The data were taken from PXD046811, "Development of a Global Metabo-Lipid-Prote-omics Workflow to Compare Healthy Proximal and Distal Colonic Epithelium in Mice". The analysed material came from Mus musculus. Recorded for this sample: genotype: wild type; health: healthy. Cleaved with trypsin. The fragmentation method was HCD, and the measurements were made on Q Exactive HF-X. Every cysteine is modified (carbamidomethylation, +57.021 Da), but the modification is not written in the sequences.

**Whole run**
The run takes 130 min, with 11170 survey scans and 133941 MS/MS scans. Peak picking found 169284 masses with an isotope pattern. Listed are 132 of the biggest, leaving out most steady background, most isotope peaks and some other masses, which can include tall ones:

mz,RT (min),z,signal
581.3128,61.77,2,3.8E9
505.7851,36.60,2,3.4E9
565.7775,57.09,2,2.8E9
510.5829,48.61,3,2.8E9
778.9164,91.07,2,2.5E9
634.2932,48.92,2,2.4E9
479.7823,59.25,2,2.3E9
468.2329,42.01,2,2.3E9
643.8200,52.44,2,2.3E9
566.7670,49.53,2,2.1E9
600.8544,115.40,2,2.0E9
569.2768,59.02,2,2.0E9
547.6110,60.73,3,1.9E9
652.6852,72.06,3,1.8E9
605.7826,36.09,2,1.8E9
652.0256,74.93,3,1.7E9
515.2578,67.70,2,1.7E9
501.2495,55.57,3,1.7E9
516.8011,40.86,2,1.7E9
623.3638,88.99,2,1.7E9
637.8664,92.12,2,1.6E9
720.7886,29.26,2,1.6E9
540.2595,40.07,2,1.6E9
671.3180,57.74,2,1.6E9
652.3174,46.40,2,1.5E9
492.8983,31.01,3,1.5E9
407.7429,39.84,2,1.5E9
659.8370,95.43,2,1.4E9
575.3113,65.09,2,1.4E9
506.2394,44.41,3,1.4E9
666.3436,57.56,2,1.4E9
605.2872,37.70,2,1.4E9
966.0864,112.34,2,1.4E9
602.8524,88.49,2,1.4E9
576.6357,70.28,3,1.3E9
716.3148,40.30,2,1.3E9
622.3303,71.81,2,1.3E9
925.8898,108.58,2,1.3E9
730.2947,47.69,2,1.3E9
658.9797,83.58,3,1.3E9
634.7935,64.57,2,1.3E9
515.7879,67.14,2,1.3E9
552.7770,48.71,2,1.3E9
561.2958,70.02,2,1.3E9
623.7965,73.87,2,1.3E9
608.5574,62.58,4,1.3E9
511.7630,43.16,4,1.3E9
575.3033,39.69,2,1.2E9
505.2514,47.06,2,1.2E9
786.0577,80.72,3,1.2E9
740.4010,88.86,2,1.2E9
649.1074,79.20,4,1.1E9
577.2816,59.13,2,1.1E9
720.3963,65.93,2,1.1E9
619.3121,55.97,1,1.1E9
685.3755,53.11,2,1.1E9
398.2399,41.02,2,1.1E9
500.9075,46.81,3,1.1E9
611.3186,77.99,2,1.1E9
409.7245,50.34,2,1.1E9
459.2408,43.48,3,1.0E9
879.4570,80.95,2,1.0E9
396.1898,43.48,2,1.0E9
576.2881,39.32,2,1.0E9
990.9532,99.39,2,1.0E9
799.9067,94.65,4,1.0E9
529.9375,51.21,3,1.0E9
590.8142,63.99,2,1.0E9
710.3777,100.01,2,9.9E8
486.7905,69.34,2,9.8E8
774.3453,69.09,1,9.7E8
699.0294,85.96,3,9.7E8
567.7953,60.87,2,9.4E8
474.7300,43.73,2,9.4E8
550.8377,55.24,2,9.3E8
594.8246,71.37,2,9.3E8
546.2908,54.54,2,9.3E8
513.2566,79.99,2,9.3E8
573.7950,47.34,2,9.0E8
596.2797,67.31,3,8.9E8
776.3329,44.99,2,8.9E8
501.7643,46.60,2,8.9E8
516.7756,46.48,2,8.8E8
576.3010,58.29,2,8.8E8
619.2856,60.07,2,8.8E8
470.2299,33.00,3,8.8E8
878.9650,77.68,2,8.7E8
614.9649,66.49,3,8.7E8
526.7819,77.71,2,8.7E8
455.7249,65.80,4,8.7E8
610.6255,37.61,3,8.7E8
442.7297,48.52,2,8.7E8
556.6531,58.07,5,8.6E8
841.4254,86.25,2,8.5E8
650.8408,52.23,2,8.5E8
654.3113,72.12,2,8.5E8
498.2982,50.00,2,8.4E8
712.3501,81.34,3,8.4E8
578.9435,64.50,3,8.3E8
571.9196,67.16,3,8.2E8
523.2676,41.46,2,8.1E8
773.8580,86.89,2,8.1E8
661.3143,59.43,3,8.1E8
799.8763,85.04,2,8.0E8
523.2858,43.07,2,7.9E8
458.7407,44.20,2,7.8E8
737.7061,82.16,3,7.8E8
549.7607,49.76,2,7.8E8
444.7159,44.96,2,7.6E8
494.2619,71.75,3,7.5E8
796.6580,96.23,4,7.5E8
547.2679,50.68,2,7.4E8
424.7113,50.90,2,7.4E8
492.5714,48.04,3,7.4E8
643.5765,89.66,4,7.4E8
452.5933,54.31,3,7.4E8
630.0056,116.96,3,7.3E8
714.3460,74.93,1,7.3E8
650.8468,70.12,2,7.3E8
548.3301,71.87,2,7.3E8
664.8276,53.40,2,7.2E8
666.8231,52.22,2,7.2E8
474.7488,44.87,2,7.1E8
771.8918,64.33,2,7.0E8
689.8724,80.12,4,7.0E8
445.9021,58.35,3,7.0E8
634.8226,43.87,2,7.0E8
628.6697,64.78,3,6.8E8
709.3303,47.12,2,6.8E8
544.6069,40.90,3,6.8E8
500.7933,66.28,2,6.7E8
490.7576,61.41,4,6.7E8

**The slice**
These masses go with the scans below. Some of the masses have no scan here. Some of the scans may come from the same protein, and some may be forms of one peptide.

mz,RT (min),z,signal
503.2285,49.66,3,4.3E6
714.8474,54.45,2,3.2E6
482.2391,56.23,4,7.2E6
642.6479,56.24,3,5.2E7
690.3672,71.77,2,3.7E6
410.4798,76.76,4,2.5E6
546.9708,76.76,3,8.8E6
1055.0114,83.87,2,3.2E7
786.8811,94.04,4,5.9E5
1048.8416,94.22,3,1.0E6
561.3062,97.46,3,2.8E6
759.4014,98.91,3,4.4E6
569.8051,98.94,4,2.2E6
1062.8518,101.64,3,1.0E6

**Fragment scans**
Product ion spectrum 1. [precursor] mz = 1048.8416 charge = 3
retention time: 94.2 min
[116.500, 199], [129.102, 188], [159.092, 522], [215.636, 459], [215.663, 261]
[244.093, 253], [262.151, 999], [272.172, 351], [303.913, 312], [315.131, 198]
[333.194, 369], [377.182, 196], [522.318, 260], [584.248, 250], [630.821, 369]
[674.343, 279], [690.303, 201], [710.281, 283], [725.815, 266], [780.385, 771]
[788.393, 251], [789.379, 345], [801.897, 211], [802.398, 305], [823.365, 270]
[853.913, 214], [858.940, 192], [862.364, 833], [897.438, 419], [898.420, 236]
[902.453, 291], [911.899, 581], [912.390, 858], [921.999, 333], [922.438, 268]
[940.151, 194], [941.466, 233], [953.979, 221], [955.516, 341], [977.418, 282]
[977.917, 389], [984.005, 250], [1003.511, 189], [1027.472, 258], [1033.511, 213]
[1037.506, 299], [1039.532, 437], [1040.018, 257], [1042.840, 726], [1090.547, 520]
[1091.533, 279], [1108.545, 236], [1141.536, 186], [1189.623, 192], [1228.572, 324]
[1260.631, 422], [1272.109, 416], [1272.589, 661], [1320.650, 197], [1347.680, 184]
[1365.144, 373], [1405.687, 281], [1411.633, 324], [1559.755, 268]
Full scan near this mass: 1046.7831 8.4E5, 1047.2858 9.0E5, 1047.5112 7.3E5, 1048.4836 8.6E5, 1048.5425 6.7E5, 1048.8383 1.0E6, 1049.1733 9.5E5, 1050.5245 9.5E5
Matched peaks: y_2+ at 262.151; y_3+ at 377.182; b_10-NH3++ at 630.821; y_6+ at 710.281; b_13-H2O++ at 801.897; b_13-NH3++ at 802.398; y_7+ at 823.365; b_14-NH3++ at 858.940; b_15-NH3++ at 902.453; y_8+ at 922.438; prec-H2O+++ at 1042.840; y_10+ at 1108.545; b_10-NH3+ at 1260.631; b_11+ at 1405.687; y_13+ at 1411.633
Putative peptide: QIHEEEIRELQSQISDTSVVLSMDN(+0.98)SR
Confidence: 0.90
Protein: Keratin, type II cytoskeletal 8 (Krt8, P11679) (or a close relative)

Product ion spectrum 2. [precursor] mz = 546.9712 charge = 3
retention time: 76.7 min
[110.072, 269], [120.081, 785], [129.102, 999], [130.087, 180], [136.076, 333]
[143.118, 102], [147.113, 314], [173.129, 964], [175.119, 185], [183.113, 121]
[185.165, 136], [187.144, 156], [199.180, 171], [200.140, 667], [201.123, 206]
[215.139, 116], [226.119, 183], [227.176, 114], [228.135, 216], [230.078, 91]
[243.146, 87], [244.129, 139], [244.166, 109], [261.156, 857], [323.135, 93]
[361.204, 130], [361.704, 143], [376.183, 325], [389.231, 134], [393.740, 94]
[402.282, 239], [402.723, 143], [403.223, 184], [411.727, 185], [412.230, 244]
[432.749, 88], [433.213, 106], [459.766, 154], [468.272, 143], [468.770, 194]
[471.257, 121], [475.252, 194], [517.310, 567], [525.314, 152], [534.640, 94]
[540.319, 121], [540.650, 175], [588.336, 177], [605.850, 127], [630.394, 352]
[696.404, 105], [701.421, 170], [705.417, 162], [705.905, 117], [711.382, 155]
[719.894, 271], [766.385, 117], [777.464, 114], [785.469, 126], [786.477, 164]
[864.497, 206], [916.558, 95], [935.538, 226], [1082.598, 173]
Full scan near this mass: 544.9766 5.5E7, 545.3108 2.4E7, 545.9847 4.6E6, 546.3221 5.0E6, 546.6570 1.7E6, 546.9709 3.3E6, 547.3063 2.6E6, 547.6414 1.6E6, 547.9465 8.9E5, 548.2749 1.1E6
Matched peaks: Imm-F at 120.081; a_2+ at 173.129; y_1+ at 175.119; b_2-H2O+ at 183.113; b_2+ at 201.123; y_6++ at 389.231; y_3+ at 402.282; y_7++ at 432.749; y_8++ at 468.272; y_4+ at 517.310; y_10++ at 605.850; y_5+ at 630.394; y_12-NH3++ at 711.382; y_12++ at 719.894; y_6+ at 777.464; y_7+ at 864.497; y_8+ at 935.538; y_9+ at 1082.598
Putative peptide: SLNNKFASFIDKVR
Confidence: 0.99
Protein: Keratin, type II cytoskeletal 8 (Krt8, P11679) (or a close relative)

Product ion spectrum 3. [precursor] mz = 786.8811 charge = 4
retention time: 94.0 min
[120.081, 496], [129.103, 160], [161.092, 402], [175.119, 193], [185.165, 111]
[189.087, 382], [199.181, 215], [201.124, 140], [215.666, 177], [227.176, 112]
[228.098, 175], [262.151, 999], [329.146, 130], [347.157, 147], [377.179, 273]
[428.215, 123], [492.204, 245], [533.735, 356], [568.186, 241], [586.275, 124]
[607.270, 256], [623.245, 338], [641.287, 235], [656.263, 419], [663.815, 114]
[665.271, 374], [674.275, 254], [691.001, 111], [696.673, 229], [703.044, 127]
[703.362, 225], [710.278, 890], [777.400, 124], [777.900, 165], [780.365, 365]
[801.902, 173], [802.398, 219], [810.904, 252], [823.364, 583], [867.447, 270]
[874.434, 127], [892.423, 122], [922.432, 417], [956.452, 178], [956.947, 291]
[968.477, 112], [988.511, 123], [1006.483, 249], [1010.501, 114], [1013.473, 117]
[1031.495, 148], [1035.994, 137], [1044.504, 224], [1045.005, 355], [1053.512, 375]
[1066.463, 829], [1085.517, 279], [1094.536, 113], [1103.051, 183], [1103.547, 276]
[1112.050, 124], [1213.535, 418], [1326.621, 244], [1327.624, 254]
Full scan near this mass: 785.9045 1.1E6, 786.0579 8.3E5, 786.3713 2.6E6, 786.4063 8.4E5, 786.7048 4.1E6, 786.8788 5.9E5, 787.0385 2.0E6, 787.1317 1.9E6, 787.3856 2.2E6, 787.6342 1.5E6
Same neutral mass as scan 1, in a different charge state and at about the same time. The peaks in common include scan 1's y_2+, y_3+, y_6+, y_7+ and y_8+.
Matched peaks: y_1+ at 175.119; y_2+ at 262.151; y_3+ at 377.179; y_4+ at 492.204; y_5+ at 623.245; b_11++ at 703.362; y_6+ at 710.278; b_13-H2O++ at 801.902; b_13-NH3++ at 802.398; b_13++ at 810.904; y_7+ at 823.364; b_14++ at 867.447; y_8+ at 922.432; b_16++ at 968.477; b_18-H2O++ at 1053.512; b_19-H2O++ at 1103.051; b_19-H2O++ isotope at 1103.547; b_19++ at 1112.050
Putative peptide: QIHEEEIRELQSQISDTSVVLSMDN(+0.98)SR
Confidence: 0.90
Protein: Keratin, type II cytoskeletal 8 (Krt8, P11679) (or a close relative)

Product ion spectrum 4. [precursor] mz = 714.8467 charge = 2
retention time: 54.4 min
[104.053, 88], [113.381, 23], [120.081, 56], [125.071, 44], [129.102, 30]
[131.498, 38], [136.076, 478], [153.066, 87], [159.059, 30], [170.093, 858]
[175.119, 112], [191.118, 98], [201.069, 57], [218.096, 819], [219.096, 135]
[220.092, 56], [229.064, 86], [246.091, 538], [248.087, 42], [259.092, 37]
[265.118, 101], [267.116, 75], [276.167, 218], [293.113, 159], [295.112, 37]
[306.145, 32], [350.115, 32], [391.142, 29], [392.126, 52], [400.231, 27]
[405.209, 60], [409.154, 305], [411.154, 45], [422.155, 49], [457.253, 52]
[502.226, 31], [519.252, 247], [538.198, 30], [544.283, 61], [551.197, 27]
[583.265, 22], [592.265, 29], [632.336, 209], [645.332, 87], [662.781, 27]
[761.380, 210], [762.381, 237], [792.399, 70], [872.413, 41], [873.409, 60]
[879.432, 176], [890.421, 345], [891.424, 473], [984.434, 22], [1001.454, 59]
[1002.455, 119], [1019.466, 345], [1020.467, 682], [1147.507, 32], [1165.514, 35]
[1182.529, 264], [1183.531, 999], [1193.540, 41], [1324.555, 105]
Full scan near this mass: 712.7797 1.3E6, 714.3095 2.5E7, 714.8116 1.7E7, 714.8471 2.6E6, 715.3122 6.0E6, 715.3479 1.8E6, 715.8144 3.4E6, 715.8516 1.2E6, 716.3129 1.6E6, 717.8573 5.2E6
Matched peaks: -
Putative peptide: no peptide assigned

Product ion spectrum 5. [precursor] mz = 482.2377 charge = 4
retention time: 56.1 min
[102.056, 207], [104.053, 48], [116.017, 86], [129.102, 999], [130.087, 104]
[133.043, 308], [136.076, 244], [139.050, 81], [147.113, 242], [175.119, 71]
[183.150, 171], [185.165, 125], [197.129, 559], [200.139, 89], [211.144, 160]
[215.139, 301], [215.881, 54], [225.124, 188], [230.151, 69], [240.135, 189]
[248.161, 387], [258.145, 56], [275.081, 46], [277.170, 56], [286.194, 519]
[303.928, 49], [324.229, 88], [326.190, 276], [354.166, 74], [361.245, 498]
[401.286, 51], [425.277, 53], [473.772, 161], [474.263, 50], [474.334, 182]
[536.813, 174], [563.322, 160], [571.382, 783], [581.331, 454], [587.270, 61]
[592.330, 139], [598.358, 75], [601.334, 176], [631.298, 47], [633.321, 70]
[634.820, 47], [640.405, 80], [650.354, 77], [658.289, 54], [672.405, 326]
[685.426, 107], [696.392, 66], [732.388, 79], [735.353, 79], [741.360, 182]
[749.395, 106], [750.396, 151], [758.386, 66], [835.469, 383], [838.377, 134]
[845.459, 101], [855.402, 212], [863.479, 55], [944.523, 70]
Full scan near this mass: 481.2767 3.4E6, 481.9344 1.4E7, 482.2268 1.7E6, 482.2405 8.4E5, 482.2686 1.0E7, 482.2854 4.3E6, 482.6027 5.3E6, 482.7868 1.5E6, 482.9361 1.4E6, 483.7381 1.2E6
Matched peaks: Imm-E at 102.056; Imm-M at 104.053; Imm-Y at 136.076; y_1+ at 175.119; b_5+ at 587.270; y_5+ at 633.321; y_10++ at 634.820; y_6+ at 732.388
Putative peptide: KDVDEAYMNKVELESR
Confidence: 0.90
Protein: Keratin, type II cytoskeletal 8 (Krt8, P11679) (or a close relative)
Probable co-eluting peptide: ELEKVCNPIITK/3 at m/z 481.93, with y_1+ at 147.113; y_2+ at 248.161; y_3+ at 361.245; y_5+ at 571.382; y_6+ at 685.426; y_7+ at 845.459; y_8+ at 944.523

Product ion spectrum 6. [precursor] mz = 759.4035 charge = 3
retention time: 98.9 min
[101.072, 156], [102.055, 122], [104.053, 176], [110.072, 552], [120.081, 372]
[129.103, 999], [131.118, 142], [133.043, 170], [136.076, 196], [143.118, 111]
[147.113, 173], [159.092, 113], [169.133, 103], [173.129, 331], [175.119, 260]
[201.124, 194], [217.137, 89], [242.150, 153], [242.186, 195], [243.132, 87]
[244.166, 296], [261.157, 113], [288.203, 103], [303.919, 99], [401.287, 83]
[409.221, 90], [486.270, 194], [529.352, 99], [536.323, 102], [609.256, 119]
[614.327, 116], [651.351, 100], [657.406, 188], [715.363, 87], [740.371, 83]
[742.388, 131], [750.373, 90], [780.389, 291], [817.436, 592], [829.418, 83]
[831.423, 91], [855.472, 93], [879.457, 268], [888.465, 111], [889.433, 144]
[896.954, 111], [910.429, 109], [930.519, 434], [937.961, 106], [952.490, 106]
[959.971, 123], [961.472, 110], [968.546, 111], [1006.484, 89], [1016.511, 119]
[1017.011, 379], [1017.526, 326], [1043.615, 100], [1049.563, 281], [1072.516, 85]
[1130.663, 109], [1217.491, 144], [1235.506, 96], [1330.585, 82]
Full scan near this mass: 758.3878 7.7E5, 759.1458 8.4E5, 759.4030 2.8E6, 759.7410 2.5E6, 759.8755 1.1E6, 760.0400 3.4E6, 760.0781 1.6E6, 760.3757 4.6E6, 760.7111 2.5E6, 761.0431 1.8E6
Matched peaks: Imm-Q at 101.072; Imm-E at 102.055; Imm-M at 104.053; Imm-F at 120.081; y_1-H2O+ at 129.103; y_1+ at 147.113; b_3-H2O++ at 169.133; b_2+ at 242.186; y_2+ at 261.157; y_4+ at 536.323; b_11++ at 614.327; y_5+ at 651.351; y_13++ at 740.371; y_6+ at 780.389; y_7+ at 879.457; y_16++ at 896.954; y_17++ at 961.472; b_9+ at 968.546; y_9+ at 1049.563
Putative peptide: LKLEAELGNMQGLVEDFKNK
Confidence: 0.99
Protein: Keratin, type II cytoskeletal 8 (Krt8, P11679) (or a close relative)
Probable co-eluting peptide: ENFSHPYCLSLLCQQILR/3 at m/z 760.04, with y_1+ at 175.119; y_2+ at 288.203; y_3+ at 401.287; y_5+ at 657.406; y_6+ at 817.436; y_7+ at 930.519; y_8+ at 1043.615

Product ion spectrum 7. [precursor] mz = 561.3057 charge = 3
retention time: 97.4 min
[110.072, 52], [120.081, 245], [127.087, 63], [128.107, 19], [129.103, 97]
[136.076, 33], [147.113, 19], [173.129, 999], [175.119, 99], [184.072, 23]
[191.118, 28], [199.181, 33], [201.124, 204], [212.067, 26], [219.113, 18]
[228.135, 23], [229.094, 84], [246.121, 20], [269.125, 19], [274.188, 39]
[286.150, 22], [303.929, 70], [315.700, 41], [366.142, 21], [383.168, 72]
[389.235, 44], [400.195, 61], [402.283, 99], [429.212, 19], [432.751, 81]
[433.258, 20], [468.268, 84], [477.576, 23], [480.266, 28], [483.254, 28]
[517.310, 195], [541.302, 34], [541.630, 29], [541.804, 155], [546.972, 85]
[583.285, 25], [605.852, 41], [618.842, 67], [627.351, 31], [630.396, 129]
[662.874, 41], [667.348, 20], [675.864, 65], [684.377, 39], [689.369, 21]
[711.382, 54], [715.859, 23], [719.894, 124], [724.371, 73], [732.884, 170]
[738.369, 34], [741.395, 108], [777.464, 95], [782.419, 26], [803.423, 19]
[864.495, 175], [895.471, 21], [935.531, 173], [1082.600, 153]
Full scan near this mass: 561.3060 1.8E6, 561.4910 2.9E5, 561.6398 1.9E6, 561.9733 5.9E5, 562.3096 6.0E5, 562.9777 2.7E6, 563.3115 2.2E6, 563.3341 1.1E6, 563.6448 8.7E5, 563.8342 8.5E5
Against scan 2, this peptide measures about 43.00 Da heavier. The peaks in common include that scan's y_5+, y_6+, y_6++, y_7+, y_7++, y_8+, y_8++ and y_9+. Shifted by that mass, divided by the ion's charge: scan 2's y_10++ to 627.351, y_12++ to 741.395.
Matched peaks: Imm-F at 120.081; a_2+ at 173.129; y_1+ at 175.119; FA-CO internal at 191.118; b_2+ at 201.124; FA internal at 219.113; LN internal at 228.135; NN internal at 229.094; y_2+ at 274.188; NK(+43.01) internal at 286.150; y_5++ at 315.700; y_6++ at 389.235; NNK(+43.01) internal at 400.195; y_3+ at 402.283; b_4+ at 429.212; y_7++ at 432.751; y_8++ at 468.268; y_4+ at 517.310; y_9++ at 541.804; b_5-NH3+ at 583.285; y_10-NH3++ at 618.842; y_10++ at 627.351; y_5+ at 630.396; y_11-NH3++ at 675.864; y_11++ at 684.377; y_12-NH3++ at 732.884; y_12++ at 741.395; y_6+ at 777.464; y_7+ at 864.495; y_8+ at 935.531; y_9+ at 1082.600
Putative peptide: SLNNK(+43.01)FASFIDKVR
Confidence: 0.85
Runners-up: something unlisted [0.15]
Protein: Keratin, type II cytoskeletal 8 (Krt8, P11679) (or a close relative)

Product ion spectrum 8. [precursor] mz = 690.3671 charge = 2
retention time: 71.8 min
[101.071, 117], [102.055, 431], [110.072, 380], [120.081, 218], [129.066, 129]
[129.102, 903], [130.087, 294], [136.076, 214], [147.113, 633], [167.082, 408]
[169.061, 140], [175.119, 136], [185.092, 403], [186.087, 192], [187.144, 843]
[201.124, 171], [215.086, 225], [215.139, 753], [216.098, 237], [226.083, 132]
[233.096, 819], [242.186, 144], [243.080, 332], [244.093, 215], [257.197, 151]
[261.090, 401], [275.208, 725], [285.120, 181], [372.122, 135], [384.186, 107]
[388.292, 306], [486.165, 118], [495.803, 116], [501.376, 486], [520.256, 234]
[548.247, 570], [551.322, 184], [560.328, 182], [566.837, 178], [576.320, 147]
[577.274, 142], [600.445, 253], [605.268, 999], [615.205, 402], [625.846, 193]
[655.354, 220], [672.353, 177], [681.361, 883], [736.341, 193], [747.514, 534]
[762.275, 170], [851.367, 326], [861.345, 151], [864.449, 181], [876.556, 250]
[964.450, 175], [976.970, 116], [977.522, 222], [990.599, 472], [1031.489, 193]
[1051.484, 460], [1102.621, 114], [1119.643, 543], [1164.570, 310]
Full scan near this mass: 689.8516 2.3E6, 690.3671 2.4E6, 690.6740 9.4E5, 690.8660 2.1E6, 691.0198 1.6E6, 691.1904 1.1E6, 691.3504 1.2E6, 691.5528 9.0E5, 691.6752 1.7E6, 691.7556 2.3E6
Matched peaks: a_1+ at 102.055; Imm-F at 120.081; y_1-H2O+ at 129.102; y_1-NH3+ at 130.087; y_1+ at 147.113; EN-CO internal at 216.098; EN-H2O internal at 226.083; a_2+ at 233.096; IK internal at 242.186; b_2-H2O+ at 243.080; EN internal at 244.093; y_2-H2O+ at 257.197; b_2+ at 261.090; y_2+ at 275.208; b_3-H2O+ at 372.122; y_3+ at 388.292; b_4-H2O+ at 486.165; y_8++ at 495.803; y_4+ at 501.376; y_9-H2O++ at 551.322; y_9++ at 560.328; y_5+ at 600.445; b_5-H2O+ at 615.205; y_10++ at 625.846; prec-H2O++ at 681.361; y_6+ at 747.514; b_6-H2O+ at 762.275; b_7-H2O+ at 861.345; y_7+ at 876.556; y_8+ at 990.599; y_9-NH3+ at 1102.621; y_9+ at 1119.643
Putative peptide: EMENEFVLIKK
Confidence: 0.99
Protein: Keratin, type II cytoskeletal 8 (Krt8, P11679) (or a close relative)

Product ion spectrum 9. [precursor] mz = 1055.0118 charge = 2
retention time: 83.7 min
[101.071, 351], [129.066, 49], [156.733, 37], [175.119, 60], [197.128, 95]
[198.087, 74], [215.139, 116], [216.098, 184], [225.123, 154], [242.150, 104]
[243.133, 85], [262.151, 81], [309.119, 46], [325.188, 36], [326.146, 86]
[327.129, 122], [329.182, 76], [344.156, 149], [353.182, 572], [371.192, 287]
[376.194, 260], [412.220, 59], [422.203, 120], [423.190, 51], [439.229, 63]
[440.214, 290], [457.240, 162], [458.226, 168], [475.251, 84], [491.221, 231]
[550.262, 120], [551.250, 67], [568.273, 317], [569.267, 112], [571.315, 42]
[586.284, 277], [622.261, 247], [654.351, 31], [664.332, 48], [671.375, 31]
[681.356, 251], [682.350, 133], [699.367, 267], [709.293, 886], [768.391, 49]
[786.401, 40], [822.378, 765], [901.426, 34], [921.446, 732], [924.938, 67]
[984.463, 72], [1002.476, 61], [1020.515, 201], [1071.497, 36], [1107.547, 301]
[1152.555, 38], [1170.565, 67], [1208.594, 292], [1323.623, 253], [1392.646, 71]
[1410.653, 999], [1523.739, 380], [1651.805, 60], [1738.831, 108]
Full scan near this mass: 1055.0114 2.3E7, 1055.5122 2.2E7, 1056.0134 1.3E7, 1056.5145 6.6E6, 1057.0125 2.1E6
Matched peaks: Imm-Q at 101.071; y_1+ at 175.119; QS-H2O internal at 198.087; a_2+ at 215.139; QS internal at 216.098; b_2-H2O+ at 225.123; LQ internal at 242.150; b_2+ at 243.133; y_2+ at 262.151; QSQ-H2O internal at 326.146; LQS internal at 329.182; QSQ internal at 344.156; b_3-H2O+ at 353.182; b_3+ at 371.192; y_3+ at 376.194; b_4-H2O+ at 440.214; LQSQ internal at 457.240; b_4+ at 458.226; y_4+ at 491.221; b_5-H2O+ at 568.273; b_5+ at 586.284; y_5+ at 622.261; a_6+ at 671.375; b_6-H2O+ at 681.356; b_6+ at 699.367; y_6+ at 709.293; b_7-H2O+ at 768.391; b_7+ at 786.401; y_7+ at 822.378; b_8+ at 901.426; y_8+ at 921.446; y_17-H2O++ at 924.938; b_9-H2O+ at 984.463; b_9+ at 1002.476; y_9+ at 1020.515; b_10-H2O+ at 1071.497; y_10+ at 1107.547; b_11-H2O+ at 1170.565; y_11+ at 1208.594; y_12+ at 1323.623; y_13-H2O+ at 1392.646; y_13+ at 1410.653; y_14+ at 1523.739; y_15+ at 1651.805; y_16+ at 1738.831
Putative peptide: ELQSQISDTSVVLSMDNSR
Confidence: 0.99
Protein: Keratin, type II cytoskeletal 8 (Krt8, P11679) (or a close relative)

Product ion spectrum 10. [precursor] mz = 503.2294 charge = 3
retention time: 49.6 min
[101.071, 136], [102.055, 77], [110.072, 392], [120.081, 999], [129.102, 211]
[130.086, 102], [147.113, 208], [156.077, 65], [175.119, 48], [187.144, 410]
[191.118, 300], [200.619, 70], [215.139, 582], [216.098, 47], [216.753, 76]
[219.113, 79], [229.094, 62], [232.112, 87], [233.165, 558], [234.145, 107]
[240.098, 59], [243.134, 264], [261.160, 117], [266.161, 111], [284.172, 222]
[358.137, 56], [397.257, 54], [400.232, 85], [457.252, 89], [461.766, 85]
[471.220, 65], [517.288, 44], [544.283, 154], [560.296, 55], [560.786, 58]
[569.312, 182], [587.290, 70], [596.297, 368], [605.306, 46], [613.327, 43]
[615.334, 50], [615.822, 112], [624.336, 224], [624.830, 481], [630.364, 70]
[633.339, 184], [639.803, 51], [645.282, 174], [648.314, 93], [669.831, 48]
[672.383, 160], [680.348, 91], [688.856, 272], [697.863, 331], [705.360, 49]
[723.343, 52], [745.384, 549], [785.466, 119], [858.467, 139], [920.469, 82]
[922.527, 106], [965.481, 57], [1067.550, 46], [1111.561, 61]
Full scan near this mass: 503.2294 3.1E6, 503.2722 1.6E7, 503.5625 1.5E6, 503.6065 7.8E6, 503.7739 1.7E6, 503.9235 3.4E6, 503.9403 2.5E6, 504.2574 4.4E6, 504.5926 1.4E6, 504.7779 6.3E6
Matched peaks: Imm-F at 120.081; y_1+ at 175.119; a_2+ at 191.118; y_4++ at 200.619; b_2+ at 219.113; y_4+ at 400.232; y_5+ at 457.252; y_6+ at 544.283; y_12-H3PO4++ at 596.297; y_12++ at 645.282; y_13-H3PO4++ at 669.831
Putative peptide: AFSSRS(+79.97)FTSGPGAR
Confidence: 0.25
Runners-up: AFSS(+79.97)RSFTSGPGAR [0.20]; AFSSRSFT(+79.97)SGPGAR [0.15]; AFS(+79.97)SRSFTSGPGAR [0.15]; something unlisted [0.25]
Protein: Keratin, type II cytoskeletal 8 (Krt8, P11679) (or a close relative), if the peptide is right

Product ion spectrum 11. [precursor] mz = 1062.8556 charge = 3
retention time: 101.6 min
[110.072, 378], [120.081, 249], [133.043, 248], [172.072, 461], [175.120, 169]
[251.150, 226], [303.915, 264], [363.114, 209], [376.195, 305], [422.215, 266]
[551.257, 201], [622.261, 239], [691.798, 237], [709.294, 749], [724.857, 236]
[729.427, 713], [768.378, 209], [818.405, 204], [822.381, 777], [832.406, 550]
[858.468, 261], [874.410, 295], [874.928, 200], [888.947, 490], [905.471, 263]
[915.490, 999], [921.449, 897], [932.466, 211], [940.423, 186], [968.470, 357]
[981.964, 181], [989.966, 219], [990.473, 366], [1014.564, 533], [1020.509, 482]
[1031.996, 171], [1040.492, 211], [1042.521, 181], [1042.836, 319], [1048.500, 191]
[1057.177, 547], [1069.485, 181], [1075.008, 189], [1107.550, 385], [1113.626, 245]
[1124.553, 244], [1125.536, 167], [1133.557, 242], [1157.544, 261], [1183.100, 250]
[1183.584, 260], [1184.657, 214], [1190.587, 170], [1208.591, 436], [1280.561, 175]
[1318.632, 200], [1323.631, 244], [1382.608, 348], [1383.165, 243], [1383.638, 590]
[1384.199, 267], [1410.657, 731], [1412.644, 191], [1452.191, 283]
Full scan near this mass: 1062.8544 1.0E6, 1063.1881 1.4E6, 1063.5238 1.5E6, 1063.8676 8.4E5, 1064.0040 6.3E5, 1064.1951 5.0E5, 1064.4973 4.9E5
Compared with scan 9, this peptide measures about 1077.54 Da heavier. Recurring here: that scan's y_6+, y_7+, y_8+, y_9+, y_10+, y_11+, y_12+ and y_13+.
Matched peaks: Imm-H at 110.072; b_1+ at 172.072; y_1+ at 175.120; IH internal at 251.150; y_3+ at 376.195; b_3+ at 422.215; b_4+ at 551.257; y_5+ at 622.261; y_6+ at 709.294; b_11++ at 724.857; b_12++ at 768.378; y_7+ at 822.381; b_13++ at 832.406; b_14++ at 888.947; y_8+ at 921.449; b_15++ at 932.466; y_18-NH3++ at 981.964; b_16++ at 989.966; y_18++ at 990.473; y_9+ at 1020.509; b_17-NH3++ at 1031.996; b_17++ at 1040.492; prec-NH3+++ at 1057.177; b_18-H2O++ at 1075.008; y_10+ at 1107.550; b_19-H2O++ at 1124.553; b_19++ at 1133.557; b_20++ at 1183.100; y_11-H2O+ at 1190.587; y_11+ at 1208.591; y_23++ at 1318.632; y_12+ at 1323.631; y_24++ at 1383.165; y_13+ at 1410.657
Putative peptide: (+43.01)-QIHEEEIRELQSQISDTSVVLSMDNSR
Confidence: 0.85
Runners-up: something unlisted [0.15]
Protein: Keratin, type II cytoskeletal 8 (Krt8, P11679) (or a close relative)

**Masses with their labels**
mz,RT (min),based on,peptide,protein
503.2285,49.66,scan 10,AFSSRS(+79.97)FTSGPGAR (only a guess),"Krt8 (or a close relative), if the peptide is right"
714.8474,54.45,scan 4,unassigned,-
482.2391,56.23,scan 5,KDVDEAYMNKVELESR,Krt8 (or a close relative)
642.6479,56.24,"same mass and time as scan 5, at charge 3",KDVDEAYMNKVELESR,Krt8 (or a close relative)
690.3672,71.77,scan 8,EMENEFVLIKK,Krt8 (or a close relative)
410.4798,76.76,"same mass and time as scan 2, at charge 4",SLNNKFASFIDKVR,Krt8 (or a close relative)
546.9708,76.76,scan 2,SLNNKFASFIDKVR,Krt8 (or a close relative)
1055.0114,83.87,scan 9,ELQSQISDTSVVLSMDNSR,Krt8 (or a close relative)
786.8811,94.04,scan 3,QIHEEEIRELQSQISDTSVVLSMDN(+0.98)SR,Krt8 (or a close relative)
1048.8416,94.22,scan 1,QIHEEEIRELQSQISDTSVVLSMDN(+0.98)SR,Krt8 (or a close relative)
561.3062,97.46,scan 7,SLNNK(+43.01)FASFIDKVR,Krt8 (or a close relative)
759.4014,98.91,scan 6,LKLEAELGNMQGLVEDFKNK,Krt8 (or a close relative)
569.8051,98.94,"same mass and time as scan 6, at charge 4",LKLEAELGNMQGLVEDFKNK,Krt8 (or a close relative)
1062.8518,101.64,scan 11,(+43.01)-QIHEEEIRELQSQISDTSVVLSMDNSR,Krt8 (or a close relative)

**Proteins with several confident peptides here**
- Scans 1, 2, 3, 5, 6, 7, 8, 9 and 11: 6 peptides of Keratin, type II cytoskeletal 8 (Krt8, P11679). These scans cover residues 103-116, 165-184, 194-219 and 232-258 of its 490 residues. 1 of the peptides could also come from a close relative. Scan 10 may belong here too.